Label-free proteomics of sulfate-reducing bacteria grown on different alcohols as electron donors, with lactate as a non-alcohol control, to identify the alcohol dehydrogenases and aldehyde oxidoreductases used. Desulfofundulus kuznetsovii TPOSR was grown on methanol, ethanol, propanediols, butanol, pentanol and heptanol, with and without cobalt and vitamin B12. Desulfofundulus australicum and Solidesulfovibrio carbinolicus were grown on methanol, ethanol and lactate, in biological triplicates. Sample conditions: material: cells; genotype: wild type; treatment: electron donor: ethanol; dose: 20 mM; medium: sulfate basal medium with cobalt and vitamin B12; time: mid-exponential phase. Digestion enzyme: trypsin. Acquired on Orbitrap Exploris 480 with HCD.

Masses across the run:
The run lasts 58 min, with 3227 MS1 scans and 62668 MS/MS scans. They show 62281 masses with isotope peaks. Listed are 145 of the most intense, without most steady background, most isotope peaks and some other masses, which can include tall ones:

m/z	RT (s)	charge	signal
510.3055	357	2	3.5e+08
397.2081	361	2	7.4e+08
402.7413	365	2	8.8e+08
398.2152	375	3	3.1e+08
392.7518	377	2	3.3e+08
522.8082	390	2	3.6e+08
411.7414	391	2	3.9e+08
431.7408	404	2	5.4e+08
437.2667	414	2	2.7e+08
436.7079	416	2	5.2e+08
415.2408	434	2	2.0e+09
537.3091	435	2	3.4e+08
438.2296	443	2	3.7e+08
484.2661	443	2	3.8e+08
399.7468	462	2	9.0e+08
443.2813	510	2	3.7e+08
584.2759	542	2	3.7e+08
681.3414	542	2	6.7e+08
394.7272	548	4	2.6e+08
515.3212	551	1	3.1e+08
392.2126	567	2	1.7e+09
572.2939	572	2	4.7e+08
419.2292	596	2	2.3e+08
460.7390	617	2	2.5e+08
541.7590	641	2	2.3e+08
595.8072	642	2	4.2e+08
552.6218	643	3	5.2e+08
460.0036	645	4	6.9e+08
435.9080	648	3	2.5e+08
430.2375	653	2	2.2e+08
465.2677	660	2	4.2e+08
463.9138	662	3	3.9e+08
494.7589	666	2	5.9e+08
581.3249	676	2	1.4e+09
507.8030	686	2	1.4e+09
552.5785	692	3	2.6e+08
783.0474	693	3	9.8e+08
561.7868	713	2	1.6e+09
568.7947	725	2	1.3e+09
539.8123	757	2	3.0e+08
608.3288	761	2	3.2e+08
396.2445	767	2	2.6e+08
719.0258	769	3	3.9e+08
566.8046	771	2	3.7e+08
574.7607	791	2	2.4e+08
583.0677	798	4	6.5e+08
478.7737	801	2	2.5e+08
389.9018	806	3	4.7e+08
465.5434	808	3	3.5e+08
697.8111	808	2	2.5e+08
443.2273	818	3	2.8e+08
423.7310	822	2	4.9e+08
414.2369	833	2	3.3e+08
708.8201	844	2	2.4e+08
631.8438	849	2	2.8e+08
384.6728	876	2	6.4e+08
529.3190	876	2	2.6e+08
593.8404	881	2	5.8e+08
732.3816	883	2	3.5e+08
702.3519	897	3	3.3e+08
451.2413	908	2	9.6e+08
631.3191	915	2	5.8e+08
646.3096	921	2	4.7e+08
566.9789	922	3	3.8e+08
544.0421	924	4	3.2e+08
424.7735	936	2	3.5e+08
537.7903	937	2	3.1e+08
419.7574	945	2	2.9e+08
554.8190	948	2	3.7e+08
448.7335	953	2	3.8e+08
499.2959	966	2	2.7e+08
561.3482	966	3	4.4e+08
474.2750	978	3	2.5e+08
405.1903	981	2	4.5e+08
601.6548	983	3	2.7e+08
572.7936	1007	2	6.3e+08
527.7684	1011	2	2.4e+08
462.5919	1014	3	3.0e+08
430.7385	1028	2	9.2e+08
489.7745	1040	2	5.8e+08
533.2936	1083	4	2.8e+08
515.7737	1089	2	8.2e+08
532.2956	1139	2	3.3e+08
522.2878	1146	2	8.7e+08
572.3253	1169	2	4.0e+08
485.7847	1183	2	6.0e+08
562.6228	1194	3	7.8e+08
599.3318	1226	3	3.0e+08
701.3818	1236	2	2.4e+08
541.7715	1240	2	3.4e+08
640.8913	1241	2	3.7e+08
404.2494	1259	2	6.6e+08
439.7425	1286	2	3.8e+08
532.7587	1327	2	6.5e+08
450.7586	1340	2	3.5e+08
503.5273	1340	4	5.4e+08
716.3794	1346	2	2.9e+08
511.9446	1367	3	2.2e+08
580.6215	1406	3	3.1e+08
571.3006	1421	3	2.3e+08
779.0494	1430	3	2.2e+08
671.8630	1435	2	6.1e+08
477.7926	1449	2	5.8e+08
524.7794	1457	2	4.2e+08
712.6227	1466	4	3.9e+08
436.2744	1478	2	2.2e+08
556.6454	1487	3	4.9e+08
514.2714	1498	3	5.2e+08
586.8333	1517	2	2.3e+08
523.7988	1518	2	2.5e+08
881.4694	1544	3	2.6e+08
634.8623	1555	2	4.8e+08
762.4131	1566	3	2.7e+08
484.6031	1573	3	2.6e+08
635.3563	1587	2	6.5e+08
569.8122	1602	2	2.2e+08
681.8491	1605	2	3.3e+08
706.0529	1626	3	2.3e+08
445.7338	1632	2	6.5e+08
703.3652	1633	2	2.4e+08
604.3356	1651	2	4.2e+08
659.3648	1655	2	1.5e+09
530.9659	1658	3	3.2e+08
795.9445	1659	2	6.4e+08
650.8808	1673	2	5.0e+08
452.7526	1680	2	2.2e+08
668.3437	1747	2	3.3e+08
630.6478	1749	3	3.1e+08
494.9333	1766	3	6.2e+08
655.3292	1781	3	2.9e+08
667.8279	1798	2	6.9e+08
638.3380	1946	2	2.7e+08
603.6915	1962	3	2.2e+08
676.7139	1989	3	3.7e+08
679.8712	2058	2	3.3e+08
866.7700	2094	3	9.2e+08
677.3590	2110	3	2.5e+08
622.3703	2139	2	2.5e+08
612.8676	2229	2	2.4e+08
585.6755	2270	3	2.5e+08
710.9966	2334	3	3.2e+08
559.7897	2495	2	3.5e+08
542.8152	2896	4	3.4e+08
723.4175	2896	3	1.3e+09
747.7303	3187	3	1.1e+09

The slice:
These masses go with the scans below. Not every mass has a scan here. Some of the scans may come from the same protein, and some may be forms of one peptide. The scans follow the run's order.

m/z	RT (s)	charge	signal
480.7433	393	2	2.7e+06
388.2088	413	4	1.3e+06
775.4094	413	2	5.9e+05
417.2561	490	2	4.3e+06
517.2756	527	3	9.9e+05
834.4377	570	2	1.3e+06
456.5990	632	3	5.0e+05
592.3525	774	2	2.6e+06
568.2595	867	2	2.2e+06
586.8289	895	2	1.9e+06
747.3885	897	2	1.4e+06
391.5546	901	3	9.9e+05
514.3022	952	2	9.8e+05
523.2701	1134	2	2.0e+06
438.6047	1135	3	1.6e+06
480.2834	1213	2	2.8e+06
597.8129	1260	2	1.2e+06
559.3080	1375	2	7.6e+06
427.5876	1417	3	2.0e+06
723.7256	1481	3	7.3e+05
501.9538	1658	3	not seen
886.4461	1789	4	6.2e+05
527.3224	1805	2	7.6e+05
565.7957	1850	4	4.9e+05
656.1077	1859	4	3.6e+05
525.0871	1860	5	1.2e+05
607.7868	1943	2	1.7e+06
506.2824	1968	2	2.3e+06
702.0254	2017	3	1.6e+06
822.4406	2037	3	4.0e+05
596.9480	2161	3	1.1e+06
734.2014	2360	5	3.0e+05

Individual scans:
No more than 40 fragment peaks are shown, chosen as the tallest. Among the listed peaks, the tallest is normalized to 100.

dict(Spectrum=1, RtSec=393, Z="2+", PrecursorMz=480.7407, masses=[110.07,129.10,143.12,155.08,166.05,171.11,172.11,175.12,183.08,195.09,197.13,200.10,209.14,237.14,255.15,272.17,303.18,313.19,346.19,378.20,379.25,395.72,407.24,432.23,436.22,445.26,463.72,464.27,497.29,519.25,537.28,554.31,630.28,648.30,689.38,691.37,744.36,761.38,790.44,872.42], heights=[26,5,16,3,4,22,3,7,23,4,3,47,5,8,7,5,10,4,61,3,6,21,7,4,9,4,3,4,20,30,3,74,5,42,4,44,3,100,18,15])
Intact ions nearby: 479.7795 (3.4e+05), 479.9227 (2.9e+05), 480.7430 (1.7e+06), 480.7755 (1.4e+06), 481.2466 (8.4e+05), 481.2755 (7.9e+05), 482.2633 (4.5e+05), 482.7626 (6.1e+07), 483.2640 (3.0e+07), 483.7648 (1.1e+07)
Peaks accounted for: 172.11 a2, 175.12 y1, 183.08 b2-NH3, 200.10 b2, 303.18 y2, 313.19 b3, 436.22 y7-H2O^2, 519.25 y4, 630.28 y5-H2O, 648.30 y5, 744.36 y6-NH3, 761.38 y6, 872.42 y7-NH3
Best hit: AQLESEQR
How sure: 0.90
From: HlyD family secretion protein (C3Y92_16305, A0A4P6I436, Solidesulfovibrio carbinolicus)

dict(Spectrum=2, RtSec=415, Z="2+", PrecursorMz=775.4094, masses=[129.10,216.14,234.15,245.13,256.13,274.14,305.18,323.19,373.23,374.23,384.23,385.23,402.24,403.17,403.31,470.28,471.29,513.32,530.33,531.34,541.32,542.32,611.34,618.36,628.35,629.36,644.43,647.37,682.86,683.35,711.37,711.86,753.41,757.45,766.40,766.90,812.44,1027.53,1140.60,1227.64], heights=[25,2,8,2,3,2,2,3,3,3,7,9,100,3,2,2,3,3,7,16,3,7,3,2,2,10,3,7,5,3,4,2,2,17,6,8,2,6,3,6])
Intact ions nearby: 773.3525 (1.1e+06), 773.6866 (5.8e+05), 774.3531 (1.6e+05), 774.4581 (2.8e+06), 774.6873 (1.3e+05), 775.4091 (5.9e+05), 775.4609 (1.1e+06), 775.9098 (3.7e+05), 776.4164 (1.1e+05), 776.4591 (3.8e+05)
Peaks accounted for: 305.18 b3-H2O, 323.19 b3, 618.36 y6, 682.86 y13^2, 711.37 y14^2, 766.40 precursor-H2O^2, 766.90 precursor-NH3^2, 812.44 y8, 1027.53 y10, 1140.60 y11, 1227.64 y12
Best hit: KGHSLTNGHVAAMAR
How sure: 0.90
From: PHP domain-containing protein (C3Y92_07795, A0A4P6HKI3, Solidesulfovibrio carbinolicus)

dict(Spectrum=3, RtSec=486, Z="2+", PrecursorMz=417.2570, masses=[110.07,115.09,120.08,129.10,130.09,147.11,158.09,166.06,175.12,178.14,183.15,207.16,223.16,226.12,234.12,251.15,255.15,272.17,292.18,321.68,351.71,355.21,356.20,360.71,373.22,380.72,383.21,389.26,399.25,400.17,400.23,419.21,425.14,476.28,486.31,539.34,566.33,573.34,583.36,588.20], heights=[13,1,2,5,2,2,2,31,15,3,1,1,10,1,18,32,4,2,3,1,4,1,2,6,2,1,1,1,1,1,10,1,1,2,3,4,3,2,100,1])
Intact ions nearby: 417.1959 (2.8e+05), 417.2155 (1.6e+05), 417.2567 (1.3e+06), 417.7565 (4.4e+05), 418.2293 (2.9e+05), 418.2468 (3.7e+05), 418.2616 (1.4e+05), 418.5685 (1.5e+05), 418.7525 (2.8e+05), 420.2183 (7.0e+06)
Peaks accounted for: 110.07 H immonium, 158.09 y1-NH3, 175.12 y1, 223.16 a2, 251.15 b2, 255.15 y2-NH3, 272.17 y2, 292.18 y5^2, 351.71 y6-H2O^2, 355.21 y3-H2O, 356.20 y3-NH3, 360.71 y6^2, 373.22 y3, 486.31 y4, 566.33 y5-NH3, 583.36 y5
Best hit: IHPITPR
How sure: 0.99
From: HlyD family secretion protein (C3Y92_16305, A0A4P6I436, Solidesulfovibrio carbinolicus)

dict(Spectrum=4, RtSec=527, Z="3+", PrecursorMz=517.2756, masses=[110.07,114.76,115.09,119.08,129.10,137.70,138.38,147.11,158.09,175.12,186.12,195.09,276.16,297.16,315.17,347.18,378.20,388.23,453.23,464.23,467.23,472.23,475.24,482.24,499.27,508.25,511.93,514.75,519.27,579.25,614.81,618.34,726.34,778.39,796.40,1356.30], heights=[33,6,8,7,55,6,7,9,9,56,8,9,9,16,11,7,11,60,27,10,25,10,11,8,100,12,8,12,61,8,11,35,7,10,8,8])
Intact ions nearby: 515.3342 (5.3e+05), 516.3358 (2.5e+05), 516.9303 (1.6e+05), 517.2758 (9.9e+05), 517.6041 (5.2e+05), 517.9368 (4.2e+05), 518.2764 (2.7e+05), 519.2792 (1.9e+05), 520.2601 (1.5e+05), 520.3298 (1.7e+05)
Peaks accounted for: 110.07 H immonium, 158.09 y1-NH3, 175.12 y1, 186.12 b2, 519.27 y5, 618.34 y6, 778.39 b8-NH3
Best hit: KGHSLTNGHVAAMAR
How sure: 0.90
From: PHP domain-containing protein (C3Y92_07795, A0A4P6HKI3, Solidesulfovibrio carbinolicus)

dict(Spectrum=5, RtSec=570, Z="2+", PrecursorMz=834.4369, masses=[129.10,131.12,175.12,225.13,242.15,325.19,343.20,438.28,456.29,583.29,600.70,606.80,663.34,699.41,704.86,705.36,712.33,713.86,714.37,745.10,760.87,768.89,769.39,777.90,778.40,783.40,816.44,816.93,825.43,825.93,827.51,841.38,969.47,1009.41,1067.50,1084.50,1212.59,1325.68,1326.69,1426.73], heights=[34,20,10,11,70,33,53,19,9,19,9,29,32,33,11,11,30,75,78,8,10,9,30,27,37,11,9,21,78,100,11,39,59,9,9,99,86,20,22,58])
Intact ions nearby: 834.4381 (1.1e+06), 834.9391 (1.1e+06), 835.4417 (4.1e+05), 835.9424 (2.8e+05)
Peaks accounted for: 175.12 y1, 225.13 b2-NH3, 242.15 b2, 325.19 b3-H2O, 343.20 b3, 438.28 b4-H2O, 456.29 b4, 583.29 y5, 606.80 y10^2, 663.34 y11^2, 699.41 b6, 704.86 y12-H2O^2, 705.36 y12-NH3^2, 712.33 y6, 713.86 y12^2, 714.37 y12^2+i, 768.89 y13-H2O^2, 769.39 y13-NH3^2, 777.90 y13^2, 778.40 y13^2+i, 825.43 precursor-H2O^2, 825.93 precursor-NH3^2, 827.51 b7, 841.38 y7, 969.47 y8, 1084.50 y9, 1212.59 y10, 1325.68 y11, 1326.69 y11+i, 1426.73 y12
Best hit: IQTLKDKEETYGSR
How sure: 0.99
From: Protein RecA (recA, A0A4P6HGW3, Solidesulfovibrio carbinolicus)

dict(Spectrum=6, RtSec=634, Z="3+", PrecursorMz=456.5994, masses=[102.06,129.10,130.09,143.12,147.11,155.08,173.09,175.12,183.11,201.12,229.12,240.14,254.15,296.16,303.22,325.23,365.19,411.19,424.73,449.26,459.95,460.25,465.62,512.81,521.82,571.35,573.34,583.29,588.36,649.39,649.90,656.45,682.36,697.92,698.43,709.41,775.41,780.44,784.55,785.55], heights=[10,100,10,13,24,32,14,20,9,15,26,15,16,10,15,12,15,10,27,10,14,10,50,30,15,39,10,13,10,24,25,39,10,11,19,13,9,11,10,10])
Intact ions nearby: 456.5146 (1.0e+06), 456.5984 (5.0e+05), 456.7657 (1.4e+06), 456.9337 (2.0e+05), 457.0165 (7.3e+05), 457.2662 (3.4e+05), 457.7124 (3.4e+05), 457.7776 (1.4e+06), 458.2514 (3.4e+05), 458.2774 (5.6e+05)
Peaks accounted for: nothing assigned
Best hit: unidentified

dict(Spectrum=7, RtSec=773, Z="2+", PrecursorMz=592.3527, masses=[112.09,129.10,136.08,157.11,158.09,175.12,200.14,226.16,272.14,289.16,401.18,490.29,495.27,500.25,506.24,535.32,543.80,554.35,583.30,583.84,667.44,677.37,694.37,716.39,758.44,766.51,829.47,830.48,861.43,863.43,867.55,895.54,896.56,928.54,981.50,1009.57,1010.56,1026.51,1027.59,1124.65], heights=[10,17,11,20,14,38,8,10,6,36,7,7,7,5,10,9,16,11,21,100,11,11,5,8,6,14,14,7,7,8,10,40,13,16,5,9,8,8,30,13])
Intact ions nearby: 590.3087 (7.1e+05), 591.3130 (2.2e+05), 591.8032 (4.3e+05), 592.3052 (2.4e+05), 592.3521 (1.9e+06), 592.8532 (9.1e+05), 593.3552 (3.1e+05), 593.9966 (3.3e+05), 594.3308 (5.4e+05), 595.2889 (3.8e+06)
Peaks accounted for: 112.09 R-NH3 immonium, 157.11 y1-H2O, 158.09 y1-NH3, 175.12 y1, 272.14 y3-NH3, 289.16 y3, 401.18 y4-NH3, 500.25 y5-NH3, 554.35 b5, 583.84 precursor-NH3^2, 667.44 b6, 758.44 y7, 766.51 b7, 829.47 y8, 867.55 a8, 895.54 b8, 928.54 y9, 1009.57 b10, 1010.56 y10-NH3, 1027.59 y10
Best hit: RVVAQLVEGGR
How sure: 0.99
From: Peptidase (C3Y92_02845, A0A4V0YQG6, Solidesulfovibrio carbinolicus)

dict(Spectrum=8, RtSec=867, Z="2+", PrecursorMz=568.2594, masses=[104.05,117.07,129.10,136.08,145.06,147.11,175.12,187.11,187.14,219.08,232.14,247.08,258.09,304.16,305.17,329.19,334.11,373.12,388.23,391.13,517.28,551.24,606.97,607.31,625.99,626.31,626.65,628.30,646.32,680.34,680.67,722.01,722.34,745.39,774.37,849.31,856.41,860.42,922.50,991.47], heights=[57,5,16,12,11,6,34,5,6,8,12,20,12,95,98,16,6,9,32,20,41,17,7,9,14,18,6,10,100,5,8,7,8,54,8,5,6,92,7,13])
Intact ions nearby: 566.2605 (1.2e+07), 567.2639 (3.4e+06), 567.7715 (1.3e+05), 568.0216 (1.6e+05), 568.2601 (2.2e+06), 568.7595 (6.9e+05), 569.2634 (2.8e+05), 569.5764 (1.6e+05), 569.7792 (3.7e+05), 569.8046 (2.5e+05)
Peaks accounted for: 104.05 M immonium, 117.07 a2, 145.06 b2, 175.12 y1, 219.08 internal-SM, 232.14 y2, 247.08 internal-MD, 258.09 b3-H2O, 334.11 internal-SMD, 373.12 b4-H2O, 388.23 y4, 391.13 b4, 517.28 y5, 628.30 y6-H2O, 646.32 y6, 745.39 y7, 860.42 y8
Best hit: GSMDVEEGVGR
How sure: 0.99
From: Leucine-binding protein domain-containing protein (C3Y92_09270, A0A4P6HQ90, Solidesulfovibrio carbinolicus)

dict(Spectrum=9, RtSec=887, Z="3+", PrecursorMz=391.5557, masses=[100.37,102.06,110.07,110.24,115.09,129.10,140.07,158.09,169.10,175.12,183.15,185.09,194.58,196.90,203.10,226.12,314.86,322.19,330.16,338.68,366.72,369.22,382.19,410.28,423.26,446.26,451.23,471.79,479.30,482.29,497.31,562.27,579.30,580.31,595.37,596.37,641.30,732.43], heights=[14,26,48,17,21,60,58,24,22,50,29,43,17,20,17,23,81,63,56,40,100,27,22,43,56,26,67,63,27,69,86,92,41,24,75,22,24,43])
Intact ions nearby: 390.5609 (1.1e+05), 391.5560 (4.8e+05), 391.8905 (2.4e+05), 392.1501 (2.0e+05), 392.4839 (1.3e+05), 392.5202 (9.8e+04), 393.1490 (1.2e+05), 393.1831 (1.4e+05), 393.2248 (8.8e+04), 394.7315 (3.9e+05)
Peaks accounted for: 102.06 E immonium, 158.09 y1-NH3, 175.12 y1, 226.12 y3^2, 322.19 y2, 330.16 y5-NH3^2, 338.68 y5^2, 382.19 y6^2, 410.28 b4, 451.23 y3, 479.30 b5-H2O, 497.31 b5, 562.27 y4-NH3, 579.30 y4
Best hit: KPALSPQEFR
How sure: 0.99
From: Protein RecA (recA, A0A4P6HGW3, Solidesulfovibrio carbinolicus)

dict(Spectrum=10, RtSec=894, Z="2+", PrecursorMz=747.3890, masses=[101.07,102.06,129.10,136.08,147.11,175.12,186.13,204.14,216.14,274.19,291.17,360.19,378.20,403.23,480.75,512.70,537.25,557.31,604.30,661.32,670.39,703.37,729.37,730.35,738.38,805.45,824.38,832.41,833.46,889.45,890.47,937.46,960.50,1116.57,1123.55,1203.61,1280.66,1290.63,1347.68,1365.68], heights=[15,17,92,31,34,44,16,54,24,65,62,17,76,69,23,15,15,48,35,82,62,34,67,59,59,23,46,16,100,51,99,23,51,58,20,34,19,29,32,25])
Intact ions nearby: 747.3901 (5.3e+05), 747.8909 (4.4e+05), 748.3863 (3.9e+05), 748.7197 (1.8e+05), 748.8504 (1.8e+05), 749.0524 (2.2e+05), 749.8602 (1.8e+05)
Peaks accounted for: 102.06 E immonium, 129.10 y1-H2O, 136.08 Y immonium, 147.11 y1, 186.13 y2-H2O, 204.14 y2, 291.17 y3, 360.19 y4-H2O, 378.20 y4, 557.31 b5, 604.30 y6, 661.32 y7, 670.39 b6, 738.38 precursor-H2O^2, 824.38 y8, 833.46 b7, 890.47 b8, 937.46 y9, 1116.57 b10, 1203.61 b11, 1280.66 y12, 1290.63 b12, 1347.68 b13
Best hit: GRITEIYGPESSGK
How sure: 0.99
From: Protein RecA (recA, A0A4P6HGW3, Solidesulfovibrio carbinolicus)

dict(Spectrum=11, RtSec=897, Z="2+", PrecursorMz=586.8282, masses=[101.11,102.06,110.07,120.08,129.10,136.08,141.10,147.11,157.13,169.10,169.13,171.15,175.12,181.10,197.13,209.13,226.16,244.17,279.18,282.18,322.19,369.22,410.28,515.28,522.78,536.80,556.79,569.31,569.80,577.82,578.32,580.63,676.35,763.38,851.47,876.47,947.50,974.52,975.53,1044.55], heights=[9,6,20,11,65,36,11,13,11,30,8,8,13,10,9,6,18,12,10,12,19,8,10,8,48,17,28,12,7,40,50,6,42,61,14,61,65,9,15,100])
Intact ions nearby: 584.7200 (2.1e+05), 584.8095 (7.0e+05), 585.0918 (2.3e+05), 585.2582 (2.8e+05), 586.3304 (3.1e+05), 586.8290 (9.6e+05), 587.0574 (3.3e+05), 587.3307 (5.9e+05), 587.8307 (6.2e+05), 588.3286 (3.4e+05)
Same neutral mass as scan 9, at another charge and at about the same time. Shared peaks include that scan's b4, y1 and y2.
Peaks accounted for: 101.11 a1, 102.06 E immonium, 120.08 F immonium, 141.10 internal-PA-CO, 169.10 internal-PA, 175.12 y1, 209.13 b2-NH3, 226.16 b2, 279.18 b3-H2O, 282.18 internal-PAL, 322.19 y2, 369.22 internal-PALS, 410.28 b4, 522.78 y9^2, 577.82 precursor-H2O^2, 578.32 precursor-NH3^2, 676.35 y5, 763.38 y6, 851.47 b8, 876.47 y7, 947.50 y8, 1044.55 y9
Best hit: KPALSPQEFR
How sure: 0.99
From: Protein RecA (recA, A0A4P6HGW3, Solidesulfovibrio carbinolicus)

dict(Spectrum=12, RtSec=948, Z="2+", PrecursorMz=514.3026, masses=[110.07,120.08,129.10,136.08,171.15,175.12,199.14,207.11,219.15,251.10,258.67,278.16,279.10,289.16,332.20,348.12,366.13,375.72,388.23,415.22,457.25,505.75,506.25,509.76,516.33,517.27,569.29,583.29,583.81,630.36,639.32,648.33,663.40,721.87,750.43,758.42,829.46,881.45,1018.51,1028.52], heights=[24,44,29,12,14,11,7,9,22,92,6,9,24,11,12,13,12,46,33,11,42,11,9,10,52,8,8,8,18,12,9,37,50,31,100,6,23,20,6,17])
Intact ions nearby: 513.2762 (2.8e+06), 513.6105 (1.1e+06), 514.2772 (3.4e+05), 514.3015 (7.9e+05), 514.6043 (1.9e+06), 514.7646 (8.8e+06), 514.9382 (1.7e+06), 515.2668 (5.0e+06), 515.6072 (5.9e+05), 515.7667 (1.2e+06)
Relative to scan 7, the neutral mass is about 156.10 Da lighter. Shared peaks include that scan's y1, y3, y7 and y8.
Peaks accounted for: 171.15 a2, 175.12 y1, 199.14 b2, 289.16 y3, 517.27 y5, 630.36 y6, 758.42 y7, 829.46 y8
Best hit: VVAQLVEGGR
How sure: 0.90
From: Peptidase (C3Y92_02845, A0A4V0YQG6, Solidesulfovibrio carbinolicus)
Likely also present: DYSFKVNR/2 at m/z 514.77, with 279.10 b2, 366.13 b3, 388.23 y3, 516.33 y4, 663.40 y5, 750.43 y6

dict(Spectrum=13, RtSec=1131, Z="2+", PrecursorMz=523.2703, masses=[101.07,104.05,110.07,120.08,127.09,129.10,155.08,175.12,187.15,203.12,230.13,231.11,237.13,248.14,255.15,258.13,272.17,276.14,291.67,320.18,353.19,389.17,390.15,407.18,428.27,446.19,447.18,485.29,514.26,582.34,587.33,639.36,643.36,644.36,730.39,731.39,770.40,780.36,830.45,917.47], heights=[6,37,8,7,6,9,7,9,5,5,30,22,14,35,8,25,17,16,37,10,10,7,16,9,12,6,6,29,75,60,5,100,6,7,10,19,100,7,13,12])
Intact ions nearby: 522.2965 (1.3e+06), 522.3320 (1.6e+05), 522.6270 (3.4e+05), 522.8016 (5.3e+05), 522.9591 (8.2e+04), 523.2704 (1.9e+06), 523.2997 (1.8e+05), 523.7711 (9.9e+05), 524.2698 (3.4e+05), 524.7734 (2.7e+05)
Peaks accounted for: 101.07 a1, 104.05 M immonium, 120.08 F immonium, 127.09 internal-GP-CO, 155.08 internal-GP, 175.12 y1, 248.14 a2, 255.15 y2-NH3, 258.13 b2-H2O, 272.17 y2, 276.14 b2, 291.67 y6^2, 320.18 y7^2, 389.17 b3-H2O, 390.15 b3-NH3, 407.18 b3, 428.27 y4, 446.19 b4-H2O, 447.18 b4-NH3, 485.29 y5, 514.26 precursor-H2O^2, 582.34 y6, 639.36 y7, 770.40 y8, 917.47 y9
Best hit: QFMGPGGVPR
How sure: 0.99
From: Peptidase (C3Y92_02845, A0A4V0YQG6, Solidesulfovibrio carbinolicus)

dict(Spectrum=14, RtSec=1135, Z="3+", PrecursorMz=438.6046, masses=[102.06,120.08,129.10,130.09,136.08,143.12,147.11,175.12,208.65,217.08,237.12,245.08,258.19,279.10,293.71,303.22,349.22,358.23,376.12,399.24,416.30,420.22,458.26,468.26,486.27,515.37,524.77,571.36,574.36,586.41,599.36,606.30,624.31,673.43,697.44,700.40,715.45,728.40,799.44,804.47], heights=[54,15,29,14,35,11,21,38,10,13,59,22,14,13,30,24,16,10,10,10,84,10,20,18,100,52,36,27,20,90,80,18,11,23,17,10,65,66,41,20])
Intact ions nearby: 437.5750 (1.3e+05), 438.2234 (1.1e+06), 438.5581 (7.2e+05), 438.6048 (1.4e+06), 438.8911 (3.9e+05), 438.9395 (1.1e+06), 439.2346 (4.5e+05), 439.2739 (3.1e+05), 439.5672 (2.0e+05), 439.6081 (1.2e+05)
Peaks accounted for: 102.06 E immonium, 175.12 y1, 208.65 y3^2, 217.08 internal-ES, 258.19 y4^2, 293.71 y5^2, 303.22 y2, 349.22 y6-H2O^2, 358.23 y6^2, 399.24 b3, 416.30 y3, 468.26 b4-H2O, 486.27 b4, 515.37 y4, 571.36 a5, 586.41 y5, 599.36 b5, 697.44 y6-H2O, 700.40 a6, 715.45 y6, 728.40 b6, 799.44 b7
Best hit: RLESIEAVIKR
How sure: 0.99
From: HlyD family secretion protein (C3Y92_16305, A0A4P6I436, Solidesulfovibrio carbinolicus)

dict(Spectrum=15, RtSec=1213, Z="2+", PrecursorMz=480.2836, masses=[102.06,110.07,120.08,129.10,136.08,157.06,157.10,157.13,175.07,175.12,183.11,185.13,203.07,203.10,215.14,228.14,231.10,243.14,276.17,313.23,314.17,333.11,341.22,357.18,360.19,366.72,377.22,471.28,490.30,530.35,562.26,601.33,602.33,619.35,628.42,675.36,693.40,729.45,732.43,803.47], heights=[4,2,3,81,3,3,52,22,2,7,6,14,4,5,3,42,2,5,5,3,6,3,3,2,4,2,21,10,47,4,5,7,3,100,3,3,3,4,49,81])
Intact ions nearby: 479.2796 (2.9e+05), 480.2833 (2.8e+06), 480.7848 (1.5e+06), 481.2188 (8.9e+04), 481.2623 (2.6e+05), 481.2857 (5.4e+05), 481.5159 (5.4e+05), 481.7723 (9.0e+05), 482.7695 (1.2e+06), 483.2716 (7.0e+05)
Peaks accounted for: 102.06 E immonium, 129.10 a2, 157.10 b2, 157.13 internal-AL-CO, 175.12 y1, 185.13 internal-AL, 203.10 internal-TT, 215.14 internal-IT, 228.14 b3, 243.14 internal-LE, 276.17 y2, 313.23 a4, 314.17 internal-ALE, 341.22 b4, 360.19 y3-NH3, 366.72 y6^2, 377.22 y3, 471.28 precursor-H2O^2, 490.30 y4, 601.33 y5-H2O, 619.35 y5, 732.43 y6, 803.47 y7
Best hit: GVALEITTR
How sure: 0.99
From: PHP domain-containing protein (C3Y92_07795, A0A4P6HKI3, Solidesulfovibrio carbinolicus)

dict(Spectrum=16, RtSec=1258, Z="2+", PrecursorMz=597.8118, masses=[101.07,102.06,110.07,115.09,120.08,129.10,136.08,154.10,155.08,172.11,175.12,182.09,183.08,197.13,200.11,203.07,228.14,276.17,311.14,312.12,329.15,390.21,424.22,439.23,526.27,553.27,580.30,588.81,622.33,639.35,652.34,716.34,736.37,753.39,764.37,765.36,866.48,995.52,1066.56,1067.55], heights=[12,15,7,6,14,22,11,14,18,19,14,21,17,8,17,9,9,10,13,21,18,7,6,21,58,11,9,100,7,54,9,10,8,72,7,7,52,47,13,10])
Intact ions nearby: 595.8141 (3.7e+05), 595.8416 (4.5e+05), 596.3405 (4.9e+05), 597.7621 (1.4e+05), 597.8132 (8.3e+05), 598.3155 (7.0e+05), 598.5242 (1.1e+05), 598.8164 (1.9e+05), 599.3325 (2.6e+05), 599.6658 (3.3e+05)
Peaks accounted for: 101.07 a1, 102.06 E immonium, 136.08 Y immonium, 172.11 a2, 175.12 y1, 182.09 b2-H2O, 183.08 b2-NH3, 200.11 b2, 228.14 internal-LN, 276.17 y2, 311.14 b3-H2O, 312.12 b3-NH3, 329.15 b3, 424.22 b4-H2O, 439.23 y3, 526.27 y4, 588.81 precursor-H2O^2, 639.35 y5, 652.34 b6-NH3, 736.37 y6-NH3, 753.39 y6, 866.48 y7, 995.52 y8, 1066.56 y9
Best hit: QAELNLSYTR
How sure: 0.99
From: HlyD family secretion protein (C3Y92_16305, A0A4P6I436, Solidesulfovibrio carbinolicus)

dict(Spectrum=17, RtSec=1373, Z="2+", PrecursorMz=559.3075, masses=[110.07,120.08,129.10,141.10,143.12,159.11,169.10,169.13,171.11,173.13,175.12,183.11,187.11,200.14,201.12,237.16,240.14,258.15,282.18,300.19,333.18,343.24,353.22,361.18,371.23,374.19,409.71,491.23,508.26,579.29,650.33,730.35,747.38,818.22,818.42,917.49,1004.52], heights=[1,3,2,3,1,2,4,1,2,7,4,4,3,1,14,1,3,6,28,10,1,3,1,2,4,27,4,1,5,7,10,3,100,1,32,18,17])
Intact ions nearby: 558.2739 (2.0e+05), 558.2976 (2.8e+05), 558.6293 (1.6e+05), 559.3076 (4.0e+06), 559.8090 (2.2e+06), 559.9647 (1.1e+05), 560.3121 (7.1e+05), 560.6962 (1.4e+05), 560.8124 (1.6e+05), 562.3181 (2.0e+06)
Peaks accounted for: 120.08 F immonium, 141.10 internal-AP-CO, 143.12 internal-VA-CO, 159.11 internal-SV-CO, 169.10 internal-AP, 171.11 internal-VA, 173.13 a2, 175.12 y1, 183.11 b2-H2O, 187.11 internal-SV, 201.12 b2, 240.14 internal-APA, 258.15 internal-SVA, 282.18 b3-H2O, 300.19 b3, 343.24 a4, 353.22 b4-H2O, 361.18 y3, 371.23 b4, 374.19 y7^2, 409.71 y8^2, 491.23 y4-NH3, 508.26 y4, 579.29 y5, 650.33 y6, 730.35 y7-NH3, 747.38 y7, 818.42 y8, 917.49 y9, 1004.52 y10
Best hit: ISVAPAAFGER
How sure: 0.99
From: Peptidase (C3Y92_02845, A0A4V0YQG6, Solidesulfovibrio carbinolicus)

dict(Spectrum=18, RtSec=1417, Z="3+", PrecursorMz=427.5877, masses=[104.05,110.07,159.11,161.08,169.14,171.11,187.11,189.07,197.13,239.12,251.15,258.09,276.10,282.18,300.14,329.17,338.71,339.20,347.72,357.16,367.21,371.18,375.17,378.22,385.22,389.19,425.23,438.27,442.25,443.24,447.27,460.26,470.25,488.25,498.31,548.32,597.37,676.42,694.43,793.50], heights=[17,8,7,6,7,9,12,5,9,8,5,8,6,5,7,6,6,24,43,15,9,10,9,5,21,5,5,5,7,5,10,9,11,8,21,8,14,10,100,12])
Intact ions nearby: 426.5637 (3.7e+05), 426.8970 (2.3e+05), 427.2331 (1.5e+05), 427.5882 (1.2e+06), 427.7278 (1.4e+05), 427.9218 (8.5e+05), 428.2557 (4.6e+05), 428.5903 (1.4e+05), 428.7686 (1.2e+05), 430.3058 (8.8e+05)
Peaks accounted for: 104.05 M immonium, 110.07 H immonium, 159.11 internal-SV-CO, 161.08 internal-GM-CO, 169.14 internal-VP-CO, 171.11 b2, 187.11 internal-SV, 189.07 internal-GM, 197.13 internal-VP, 239.12 internal-HT, 251.15 internal-IH, 258.09 internal-GMS-H2O, 276.10 internal-GMS, 338.71 y6-H2O^2, 339.20 y6-NH3^2, 347.72 y6^2, 367.21 y3-H2O, 371.18 b4-H2O, 375.17 internal-GMSV, 385.22 y3, 389.19 b4, 438.27 y8-NH3^2, 447.27 internal-PVIH, 460.26 a5, 470.25 b5-H2O, 488.25 b5, 498.31 y4, 548.32 internal-PVIHT, 597.37 y5, 676.42 y6-H2O, 694.43 y6, 793.50 y7
Best hit: LGMSVVPVIHTK
How sure: 0.99
From: HlyD family secretion protein (C3Y92_16305, A0A4P6I436, Solidesulfovibrio carbinolicus)

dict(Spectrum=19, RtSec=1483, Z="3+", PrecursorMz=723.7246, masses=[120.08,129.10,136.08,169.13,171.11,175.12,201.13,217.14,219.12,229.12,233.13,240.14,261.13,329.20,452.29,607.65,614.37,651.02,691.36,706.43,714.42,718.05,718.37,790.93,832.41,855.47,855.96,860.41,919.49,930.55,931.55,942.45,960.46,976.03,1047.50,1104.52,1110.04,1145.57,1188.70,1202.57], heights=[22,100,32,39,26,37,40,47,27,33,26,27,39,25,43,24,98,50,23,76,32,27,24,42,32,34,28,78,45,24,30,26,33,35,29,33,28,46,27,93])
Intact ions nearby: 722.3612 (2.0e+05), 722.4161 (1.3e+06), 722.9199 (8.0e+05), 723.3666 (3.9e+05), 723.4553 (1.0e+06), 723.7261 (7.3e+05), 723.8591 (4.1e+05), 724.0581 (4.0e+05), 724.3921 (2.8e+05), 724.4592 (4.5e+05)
Peaks accounted for: 120.08 F immonium, 175.12 y1, 219.12 b2, 614.37 y10^2, 718.05 precursor-NH3^3, 790.93 y13^2, 855.47 y14^2, 919.49 y15^2, 942.45 b8, 976.03 y16^2
Best hit: AFLQEHTDIRDQIEGKLR
How sure: 0.90
From: Protein RecA (recA, A0A4P6HGW3, Solidesulfovibrio carbinolicus)

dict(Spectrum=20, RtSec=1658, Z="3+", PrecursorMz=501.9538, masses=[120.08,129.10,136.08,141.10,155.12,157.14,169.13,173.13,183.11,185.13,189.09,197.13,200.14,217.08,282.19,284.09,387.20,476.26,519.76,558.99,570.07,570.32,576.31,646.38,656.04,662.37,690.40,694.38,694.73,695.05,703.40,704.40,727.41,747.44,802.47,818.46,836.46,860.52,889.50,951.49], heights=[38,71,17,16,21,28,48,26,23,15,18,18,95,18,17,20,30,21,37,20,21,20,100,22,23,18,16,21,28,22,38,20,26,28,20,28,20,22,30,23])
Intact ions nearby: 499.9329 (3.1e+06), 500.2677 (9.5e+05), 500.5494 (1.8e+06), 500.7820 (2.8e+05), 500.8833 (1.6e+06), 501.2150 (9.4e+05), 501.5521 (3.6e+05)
Peaks accounted for: 129.10 y1-H2O, 189.09 a2, 217.08 b2, 646.38 y5, 747.44 y6, 860.52 y7
Best hit: SEALATALTTIERK
How sure: 0.90
From: Protein RecA (recA, A0A4P6HGW3, Solidesulfovibrio carbinolicus)

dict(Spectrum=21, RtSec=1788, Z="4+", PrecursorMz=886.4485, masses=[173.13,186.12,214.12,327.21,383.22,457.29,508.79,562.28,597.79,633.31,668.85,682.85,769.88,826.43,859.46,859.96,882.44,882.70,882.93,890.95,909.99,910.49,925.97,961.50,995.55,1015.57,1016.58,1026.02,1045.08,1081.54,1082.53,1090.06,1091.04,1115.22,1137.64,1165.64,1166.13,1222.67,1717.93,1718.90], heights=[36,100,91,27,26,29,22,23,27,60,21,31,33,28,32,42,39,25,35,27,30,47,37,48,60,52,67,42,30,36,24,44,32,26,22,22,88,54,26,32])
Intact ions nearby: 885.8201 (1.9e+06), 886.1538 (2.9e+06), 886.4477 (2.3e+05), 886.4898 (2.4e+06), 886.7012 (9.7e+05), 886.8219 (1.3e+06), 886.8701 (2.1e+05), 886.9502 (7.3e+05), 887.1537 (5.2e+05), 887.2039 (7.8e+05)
Peaks accounted for: 173.13 a2, 383.22 y3, 562.28 b10^2, 597.79 b11^2, 633.31 b12^2, 682.85 b13^2, 769.88 y13^2, 826.43 y14^2, 882.44 b17^2, 925.97 y16^2, 961.50 y17^2, 1026.02 y18^2, 1081.54 y19-NH3^2, 1090.06 y19^2
Best hit: SLDQAVKEHDAAVQEAAQIEAQLDQDKLDHAR
How sure: 0.90
From: HlyD family secretion protein (C3Y92_16305, A0A4P6I436, Solidesulfovibrio carbinolicus)

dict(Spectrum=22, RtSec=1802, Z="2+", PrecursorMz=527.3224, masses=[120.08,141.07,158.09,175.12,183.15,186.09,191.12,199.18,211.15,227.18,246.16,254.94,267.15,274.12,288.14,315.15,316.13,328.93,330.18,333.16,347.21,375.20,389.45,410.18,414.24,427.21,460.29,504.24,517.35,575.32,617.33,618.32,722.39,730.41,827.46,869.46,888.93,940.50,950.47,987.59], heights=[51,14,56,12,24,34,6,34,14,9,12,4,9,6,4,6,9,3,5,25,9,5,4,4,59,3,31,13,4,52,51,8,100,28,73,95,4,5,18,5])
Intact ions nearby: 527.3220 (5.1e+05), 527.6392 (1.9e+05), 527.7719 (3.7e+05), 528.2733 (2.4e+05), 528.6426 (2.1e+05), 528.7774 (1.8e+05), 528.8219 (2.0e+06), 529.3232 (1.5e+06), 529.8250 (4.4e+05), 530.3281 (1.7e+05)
Peaks accounted for: 158.09 y1-NH3, 175.12 y1, 199.18 a2, 227.18 b2, 246.16 y2, 375.20 y3, 414.24 y7^2, 504.24 y4, 617.33 y5, 730.41 y6, 827.46 y7
Best hit: IIPLLEEAR
How sure: 0.99
From: Leucine-binding protein domain-containing protein (C3Y92_09270, A0A4P6HQ90, Solidesulfovibrio carbinolicus)
Likely also present: NAFFDITAR/2 at m/z 527.77, with 186.09 b2, 333.16 b3, 347.21 y3, 460.29 y4, 575.32 y5, 722.39 y6, 869.46 y7

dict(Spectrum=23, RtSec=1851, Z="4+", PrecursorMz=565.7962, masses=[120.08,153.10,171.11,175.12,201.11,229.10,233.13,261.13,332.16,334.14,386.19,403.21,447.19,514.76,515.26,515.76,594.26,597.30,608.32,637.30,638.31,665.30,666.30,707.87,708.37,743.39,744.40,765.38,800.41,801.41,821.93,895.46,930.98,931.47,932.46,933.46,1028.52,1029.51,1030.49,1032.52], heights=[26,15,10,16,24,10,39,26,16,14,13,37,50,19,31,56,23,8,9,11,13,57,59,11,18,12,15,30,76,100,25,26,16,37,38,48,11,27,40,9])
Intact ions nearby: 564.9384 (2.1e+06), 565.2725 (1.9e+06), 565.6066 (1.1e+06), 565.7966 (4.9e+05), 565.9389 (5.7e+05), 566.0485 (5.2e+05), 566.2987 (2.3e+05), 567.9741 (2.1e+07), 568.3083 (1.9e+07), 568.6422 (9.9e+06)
Peaks accounted for: 120.08 F immonium, 153.10 b2-H2O, 171.11 b2, 175.12 y1, 597.30 y15^3, 707.87 y12^2, 708.37 y12^2+i, 765.38 y13^2, 821.93 y14^2, 895.46 y15^2, 930.98 y16^2, 1028.52 b11-H2O
Best hit: LGGTAAFIDAEHALDVNYARR
How sure: 0.90
From: Protein RecA (recA, A0A4P6HGW3, Solidesulfovibrio carbinolicus)

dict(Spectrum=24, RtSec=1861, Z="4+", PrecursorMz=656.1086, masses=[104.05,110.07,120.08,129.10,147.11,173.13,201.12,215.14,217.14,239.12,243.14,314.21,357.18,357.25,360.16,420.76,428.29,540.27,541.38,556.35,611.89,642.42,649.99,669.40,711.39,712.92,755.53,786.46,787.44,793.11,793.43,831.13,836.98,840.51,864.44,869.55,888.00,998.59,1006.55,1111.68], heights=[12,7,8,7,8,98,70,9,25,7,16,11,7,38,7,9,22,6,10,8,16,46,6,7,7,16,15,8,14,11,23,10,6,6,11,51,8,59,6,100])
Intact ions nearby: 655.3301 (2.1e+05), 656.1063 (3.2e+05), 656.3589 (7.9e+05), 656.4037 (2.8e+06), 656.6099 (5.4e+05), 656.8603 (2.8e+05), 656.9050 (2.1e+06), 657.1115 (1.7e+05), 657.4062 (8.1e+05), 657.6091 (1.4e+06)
Peaks accounted for: 104.05 M immonium, 110.07 H immonium, 120.08 F immonium, 217.14 a2, 360.16 b3, 420.76 y7^2, 611.89 y11^2, 669.40 y12^2, 712.92 y13^2, 786.46 y14^2, 793.11 y21^3, 836.98 y15^2, 840.51 y7, 1006.55 y18^2
Best hit: MIDLHTHTTFSDGVLIPAELVRR
How sure: 0.90
From: PHP domain-containing protein (C3Y92_07795, A0A4P6HKI3, Solidesulfovibrio carbinolicus)
Likely also present: TVLENITLAPIK/2 at m/z 656.40, with 147.11 y1, 201.12 b2, 314.21 b3, 357.25 y3, 428.29 y4, 541.38 y5, 642.42 y6, 869.55 y8, 998.59 y9, 1111.68 y10

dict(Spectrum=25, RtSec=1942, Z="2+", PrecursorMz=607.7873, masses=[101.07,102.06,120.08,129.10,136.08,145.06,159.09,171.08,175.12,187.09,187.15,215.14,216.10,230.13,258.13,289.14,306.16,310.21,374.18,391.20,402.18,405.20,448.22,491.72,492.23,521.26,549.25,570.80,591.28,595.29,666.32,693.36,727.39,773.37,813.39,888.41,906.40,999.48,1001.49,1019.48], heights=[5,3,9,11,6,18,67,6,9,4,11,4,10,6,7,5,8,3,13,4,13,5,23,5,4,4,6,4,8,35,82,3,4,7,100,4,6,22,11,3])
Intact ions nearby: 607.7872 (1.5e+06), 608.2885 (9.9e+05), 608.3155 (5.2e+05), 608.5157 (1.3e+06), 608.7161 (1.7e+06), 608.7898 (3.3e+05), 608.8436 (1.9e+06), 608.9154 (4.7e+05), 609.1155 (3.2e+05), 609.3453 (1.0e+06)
Peaks accounted for: 102.06 E immonium, 120.08 F immonium, 145.06 b2, 159.09 W immonium, 175.12 y1, 216.10 b3, 230.13 internal-AW-CO, 258.13 internal-AW, 374.18 a4, 391.20 y3, 402.18 b4, 405.20 internal-AWF, 448.22 y4, 491.72 y8-NH3^2, 521.26 a5, 549.25 b5, 595.29 y5, 666.32 y6, 813.39 y7, 999.48 y8
Best hit: SGAWFAFGSER
How sure: 0.99
From: Protein RecA (recA, A0A4P6HGW3, Solidesulfovibrio carbinolicus)

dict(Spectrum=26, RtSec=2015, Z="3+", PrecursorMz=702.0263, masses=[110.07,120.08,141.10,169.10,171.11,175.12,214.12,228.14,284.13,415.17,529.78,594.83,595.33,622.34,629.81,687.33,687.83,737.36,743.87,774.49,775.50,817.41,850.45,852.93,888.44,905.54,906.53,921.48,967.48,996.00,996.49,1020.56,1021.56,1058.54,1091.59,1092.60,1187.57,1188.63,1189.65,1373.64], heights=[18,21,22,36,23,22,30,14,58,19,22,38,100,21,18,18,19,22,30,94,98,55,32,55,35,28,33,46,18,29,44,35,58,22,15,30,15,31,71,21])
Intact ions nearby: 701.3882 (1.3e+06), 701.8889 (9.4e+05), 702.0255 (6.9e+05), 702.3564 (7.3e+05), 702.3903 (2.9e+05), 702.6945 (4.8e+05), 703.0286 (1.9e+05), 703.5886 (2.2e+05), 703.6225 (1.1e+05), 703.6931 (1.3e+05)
Against scan 23, the neutral mass is about 156.10 Da lighter. The peaks in common include scan 23's b2 and y1. Moved by the same mass, divided by the ion's charge: that scan's y12^2 to 629.81 (y11^2 here), y13^2 to 687.33 (y12^2 here), y14^2 to 743.87 (y13^2 here), y15^2 to 817.41 (y14^2 here), y16^2 to 852.93 (y15^2 here).
Peaks accounted for: 110.07 H immonium, 120.08 F immonium, 171.11 b2, 175.12 y1, 228.14 b3, 529.78 y9^2, 622.34 y5, 629.81 y11^2, 687.33 y12^2, 687.83 y12^2+i, 737.36 y6, 743.87 y13^2, 817.41 y14^2, 850.45 y7, 852.93 y15^2, 888.44 y16^2, 921.48 y8, 967.48 y18^2, 996.00 y19^2, 1058.54 y9, 1187.57 y10, 1373.64 y12
Best hit: LGGTAAFIDAEHALDVNYAR
How sure: 0.99
From: Protein RecA (recA, A0A4P6HGW3, Solidesulfovibrio carbinolicus)

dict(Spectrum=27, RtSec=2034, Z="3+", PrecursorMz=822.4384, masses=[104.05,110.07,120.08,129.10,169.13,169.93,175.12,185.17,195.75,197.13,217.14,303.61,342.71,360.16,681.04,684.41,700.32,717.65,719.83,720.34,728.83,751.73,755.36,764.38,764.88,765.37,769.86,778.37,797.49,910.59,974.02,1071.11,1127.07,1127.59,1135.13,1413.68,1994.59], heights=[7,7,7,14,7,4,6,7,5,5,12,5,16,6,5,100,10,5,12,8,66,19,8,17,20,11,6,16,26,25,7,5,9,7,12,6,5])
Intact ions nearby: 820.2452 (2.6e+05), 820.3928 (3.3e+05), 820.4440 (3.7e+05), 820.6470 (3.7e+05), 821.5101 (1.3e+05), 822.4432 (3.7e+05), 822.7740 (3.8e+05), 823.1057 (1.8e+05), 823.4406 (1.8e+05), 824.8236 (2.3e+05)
Against scan 24, the neutral mass is about 156.11 Da lighter. Recurring here: that scan's b3. Shifted by that mass, divided by the ion's charge: that scan's y7 to 684.41 (y6 here), y7^2 to 342.71 (y6^2 here).
Peaks accounted for: 104.05 M immonium, 110.07 H immonium, 120.08 F immonium, 175.12 y1, 217.14 a2, 342.71 y6^2, 360.16 b3, 684.41 y6, 700.32 b12^2, 719.83 b13-H2O^2, 728.83 b13^2, 778.37 b14^2, 797.49 y7
Best hit: MIDLHTHTTFSDGVLIPAELVR
How sure: 0.90
From: PHP domain-containing protein (C3Y92_07795, A0A4P6HKI3, Solidesulfovibrio carbinolicus)

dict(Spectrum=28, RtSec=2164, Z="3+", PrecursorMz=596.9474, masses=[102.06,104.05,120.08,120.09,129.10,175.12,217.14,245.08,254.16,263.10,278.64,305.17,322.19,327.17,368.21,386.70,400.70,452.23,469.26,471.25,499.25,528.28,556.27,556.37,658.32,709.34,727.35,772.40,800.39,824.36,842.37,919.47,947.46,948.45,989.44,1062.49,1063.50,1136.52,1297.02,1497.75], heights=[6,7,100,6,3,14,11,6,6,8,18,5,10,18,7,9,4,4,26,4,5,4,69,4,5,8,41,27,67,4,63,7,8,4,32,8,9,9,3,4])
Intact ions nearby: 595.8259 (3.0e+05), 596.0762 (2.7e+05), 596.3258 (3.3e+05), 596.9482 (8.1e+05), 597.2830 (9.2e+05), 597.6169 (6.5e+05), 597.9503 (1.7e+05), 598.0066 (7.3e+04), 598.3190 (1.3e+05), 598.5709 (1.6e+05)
Peaks accounted for: 102.06 E immonium, 104.05 M immonium, 120.08 F immonium, 175.12 y1, 245.08 internal-DE, 254.16 b2, 263.10 internal-FD, 278.64 b5^2, 305.17 y2-NH3, 322.19 y2, 327.17 b6^2, 368.21 b3, 400.70 b7^2, 452.23 y3-NH3, 469.26 y3, 471.25 a4, 499.25 b4, 528.28 a5, 556.27 b5, 709.34 y5-H2O, 727.35 y5, 772.40 a7, 800.39 b7, 824.36 y6-H2O, 842.37 y6, 919.47 a8, 947.46 b8, 989.44 y7, 1062.49 b9, 1136.52 y8
Best hit: RPNMGPFFDEEFFR
How sure: 0.99
From: Peptidase (C3Y92_02845, A0A4V0YQG6, Solidesulfovibrio carbinolicus)

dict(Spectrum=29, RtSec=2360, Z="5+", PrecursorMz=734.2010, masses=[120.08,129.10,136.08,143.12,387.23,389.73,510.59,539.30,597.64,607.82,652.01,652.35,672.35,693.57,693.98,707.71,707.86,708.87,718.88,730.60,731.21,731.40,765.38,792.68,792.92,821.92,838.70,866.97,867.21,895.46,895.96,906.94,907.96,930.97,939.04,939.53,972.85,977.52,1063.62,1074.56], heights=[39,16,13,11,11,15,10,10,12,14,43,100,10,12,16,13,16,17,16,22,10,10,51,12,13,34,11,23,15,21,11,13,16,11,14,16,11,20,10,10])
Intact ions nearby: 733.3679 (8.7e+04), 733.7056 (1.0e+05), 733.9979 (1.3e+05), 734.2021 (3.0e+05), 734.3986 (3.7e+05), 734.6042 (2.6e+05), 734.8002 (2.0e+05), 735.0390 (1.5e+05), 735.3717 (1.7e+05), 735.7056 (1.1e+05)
Peaks accounted for: 120.08 F immonium, 136.08 Y immonium, 387.23 b4, 389.73 y6^2, 510.59 y13^3, 539.30 y9^2, 607.82 y10^2, 672.35 y11^2, 693.57 y32^5, 707.86 y12^2, 730.60 precursor-NH3^5, 765.38 y13^2, 821.92 y14^2, 895.46 y15^2, 930.97 y16^2, 939.04 b19^2, 972.85 y27^3, 1063.62 b10
Best hit: TTLALHIIAESQKLGGTAAFIDAEHALDVNYARR picked at isotope +1
How sure: 0.90
From: Protein RecA (recA, A0A4P6HGW3, Solidesulfovibrio carbinolicus)

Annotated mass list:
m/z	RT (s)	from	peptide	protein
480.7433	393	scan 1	AQLESEQR	HlyD family secretion protein (A0A4P6I436)
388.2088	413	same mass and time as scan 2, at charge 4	KGHSLTNGHVAAMAR	PHP domain-containing protein (A0A4P6HKI3)
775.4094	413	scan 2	KGHSLTNGHVAAMAR	PHP domain-containing protein (A0A4P6HKI3)
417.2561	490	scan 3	IHPITPR	HlyD family secretion protein (A0A4P6I436)
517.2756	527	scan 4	KGHSLTNGHVAAMAR	PHP domain-containing protein (A0A4P6HKI3)
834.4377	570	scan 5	IQTLKDKEETYGSR	recA
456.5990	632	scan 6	no label	-
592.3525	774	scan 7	RVVAQLVEGGR	Peptidase (A0A4V0YQG6)
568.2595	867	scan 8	GSMDVEEGVGR	Leucine-binding protein domain-containing protein (A0A4P6HQ90)
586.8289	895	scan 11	KPALSPQEFR	recA
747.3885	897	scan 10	GRITEIYGPESSGK	recA
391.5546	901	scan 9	KPALSPQEFR	recA
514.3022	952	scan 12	VVAQLVEGGR	Peptidase (A0A4V0YQG6)
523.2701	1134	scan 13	QFMGPGGVPR	Peptidase (A0A4V0YQG6)
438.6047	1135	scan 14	RLESIEAVIKR	HlyD family secretion protein (A0A4P6I436)
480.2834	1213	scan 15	GVALEITTR	PHP domain-containing protein (A0A4P6HKI3)
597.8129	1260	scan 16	QAELNLSYTR	HlyD family secretion protein (A0A4P6I436)
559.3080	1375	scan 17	ISVAPAAFGER	Peptidase (A0A4V0YQG6)
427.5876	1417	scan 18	LGMSVVPVIHTK	HlyD family secretion protein (A0A4P6I436)
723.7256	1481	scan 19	AFLQEHTDIRDQIEGKLR	recA
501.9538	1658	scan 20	SEALATALTTIERK	recA
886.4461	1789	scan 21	SLDQAVKEHDAAVQEAAQIEAQLDQDKLDHAR	HlyD family secretion protein (A0A4P6I436)
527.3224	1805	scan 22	IIPLLEEAR	Leucine-binding protein domain-containing protein (A0A4P6HQ90)
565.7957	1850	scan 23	LGGTAAFIDAEHALDVNYARR	recA
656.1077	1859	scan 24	MIDLHTHTTFSDGVLIPAELVRR	PHP domain-containing protein (A0A4P6HKI3)
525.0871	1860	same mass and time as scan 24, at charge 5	MIDLHTHTTFSDGVLIPAELVRR	PHP domain-containing protein (A0A4P6HKI3)
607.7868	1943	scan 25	SGAWFAFGSER	recA
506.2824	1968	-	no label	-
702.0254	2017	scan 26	LGGTAAFIDAEHALDVNYAR	recA
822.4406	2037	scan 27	MIDLHTHTTFSDGVLIPAELVR	PHP domain-containing protein (A0A4P6HKI3)
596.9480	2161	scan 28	RPNMGPFFDEEFFR	Peptidase (A0A4V0YQG6)
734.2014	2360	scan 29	TTLALHIIAESQKLGGTAAFIDAEHALDVNYARR picked at isotope +1	recA

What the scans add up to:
- Scans 1, 3, 14, 16, 18 and 21: 6 peptides of HlyD family secretion protein (C3Y92_16305, A0A4P6I436, Solidesulfovibrio carbinolicus). These scans cover residues 56-62, 133-172, 214-224, 262-271 and 393-404 of its 404 residues.
- Scans 2, 4, 15, 24 and 27: 4 peptides of PHP domain-containing protein (C3Y92_07795, A0A4P6HKI3, Solidesulfovibrio carbinolicus). These scans cover residues 1-23 and 139-162 of its 221 residues.
- Scans 5, 9, 10, 11, 19, 20, 23, 25, 26 and 29: 9 peptides of Protein RecA (recA, A0A4P6HGW3, Solidesulfovibrio carbinolicus). These scans cover residues 4-27, 66-113, 236-249, 295-305 and 315-332 of its 355 residues.
- Scans 7, 12, 13, 17 and 28: 5 peptides of Peptidase (C3Y92_02845, A0A4V0YQG6, Solidesulfovibrio carbinolicus). These scans cover residues 65-88, 255-265 and 356-366 of its 453 residues.
- Scans 8 and 22: 2 peptides of Leucine-binding protein domain-containing protein (C3Y92_09270, A0A4P6HQ90, Solidesulfovibrio carbinolicus). These scans cover residues 132-140 and 225-235 of its 439 residues.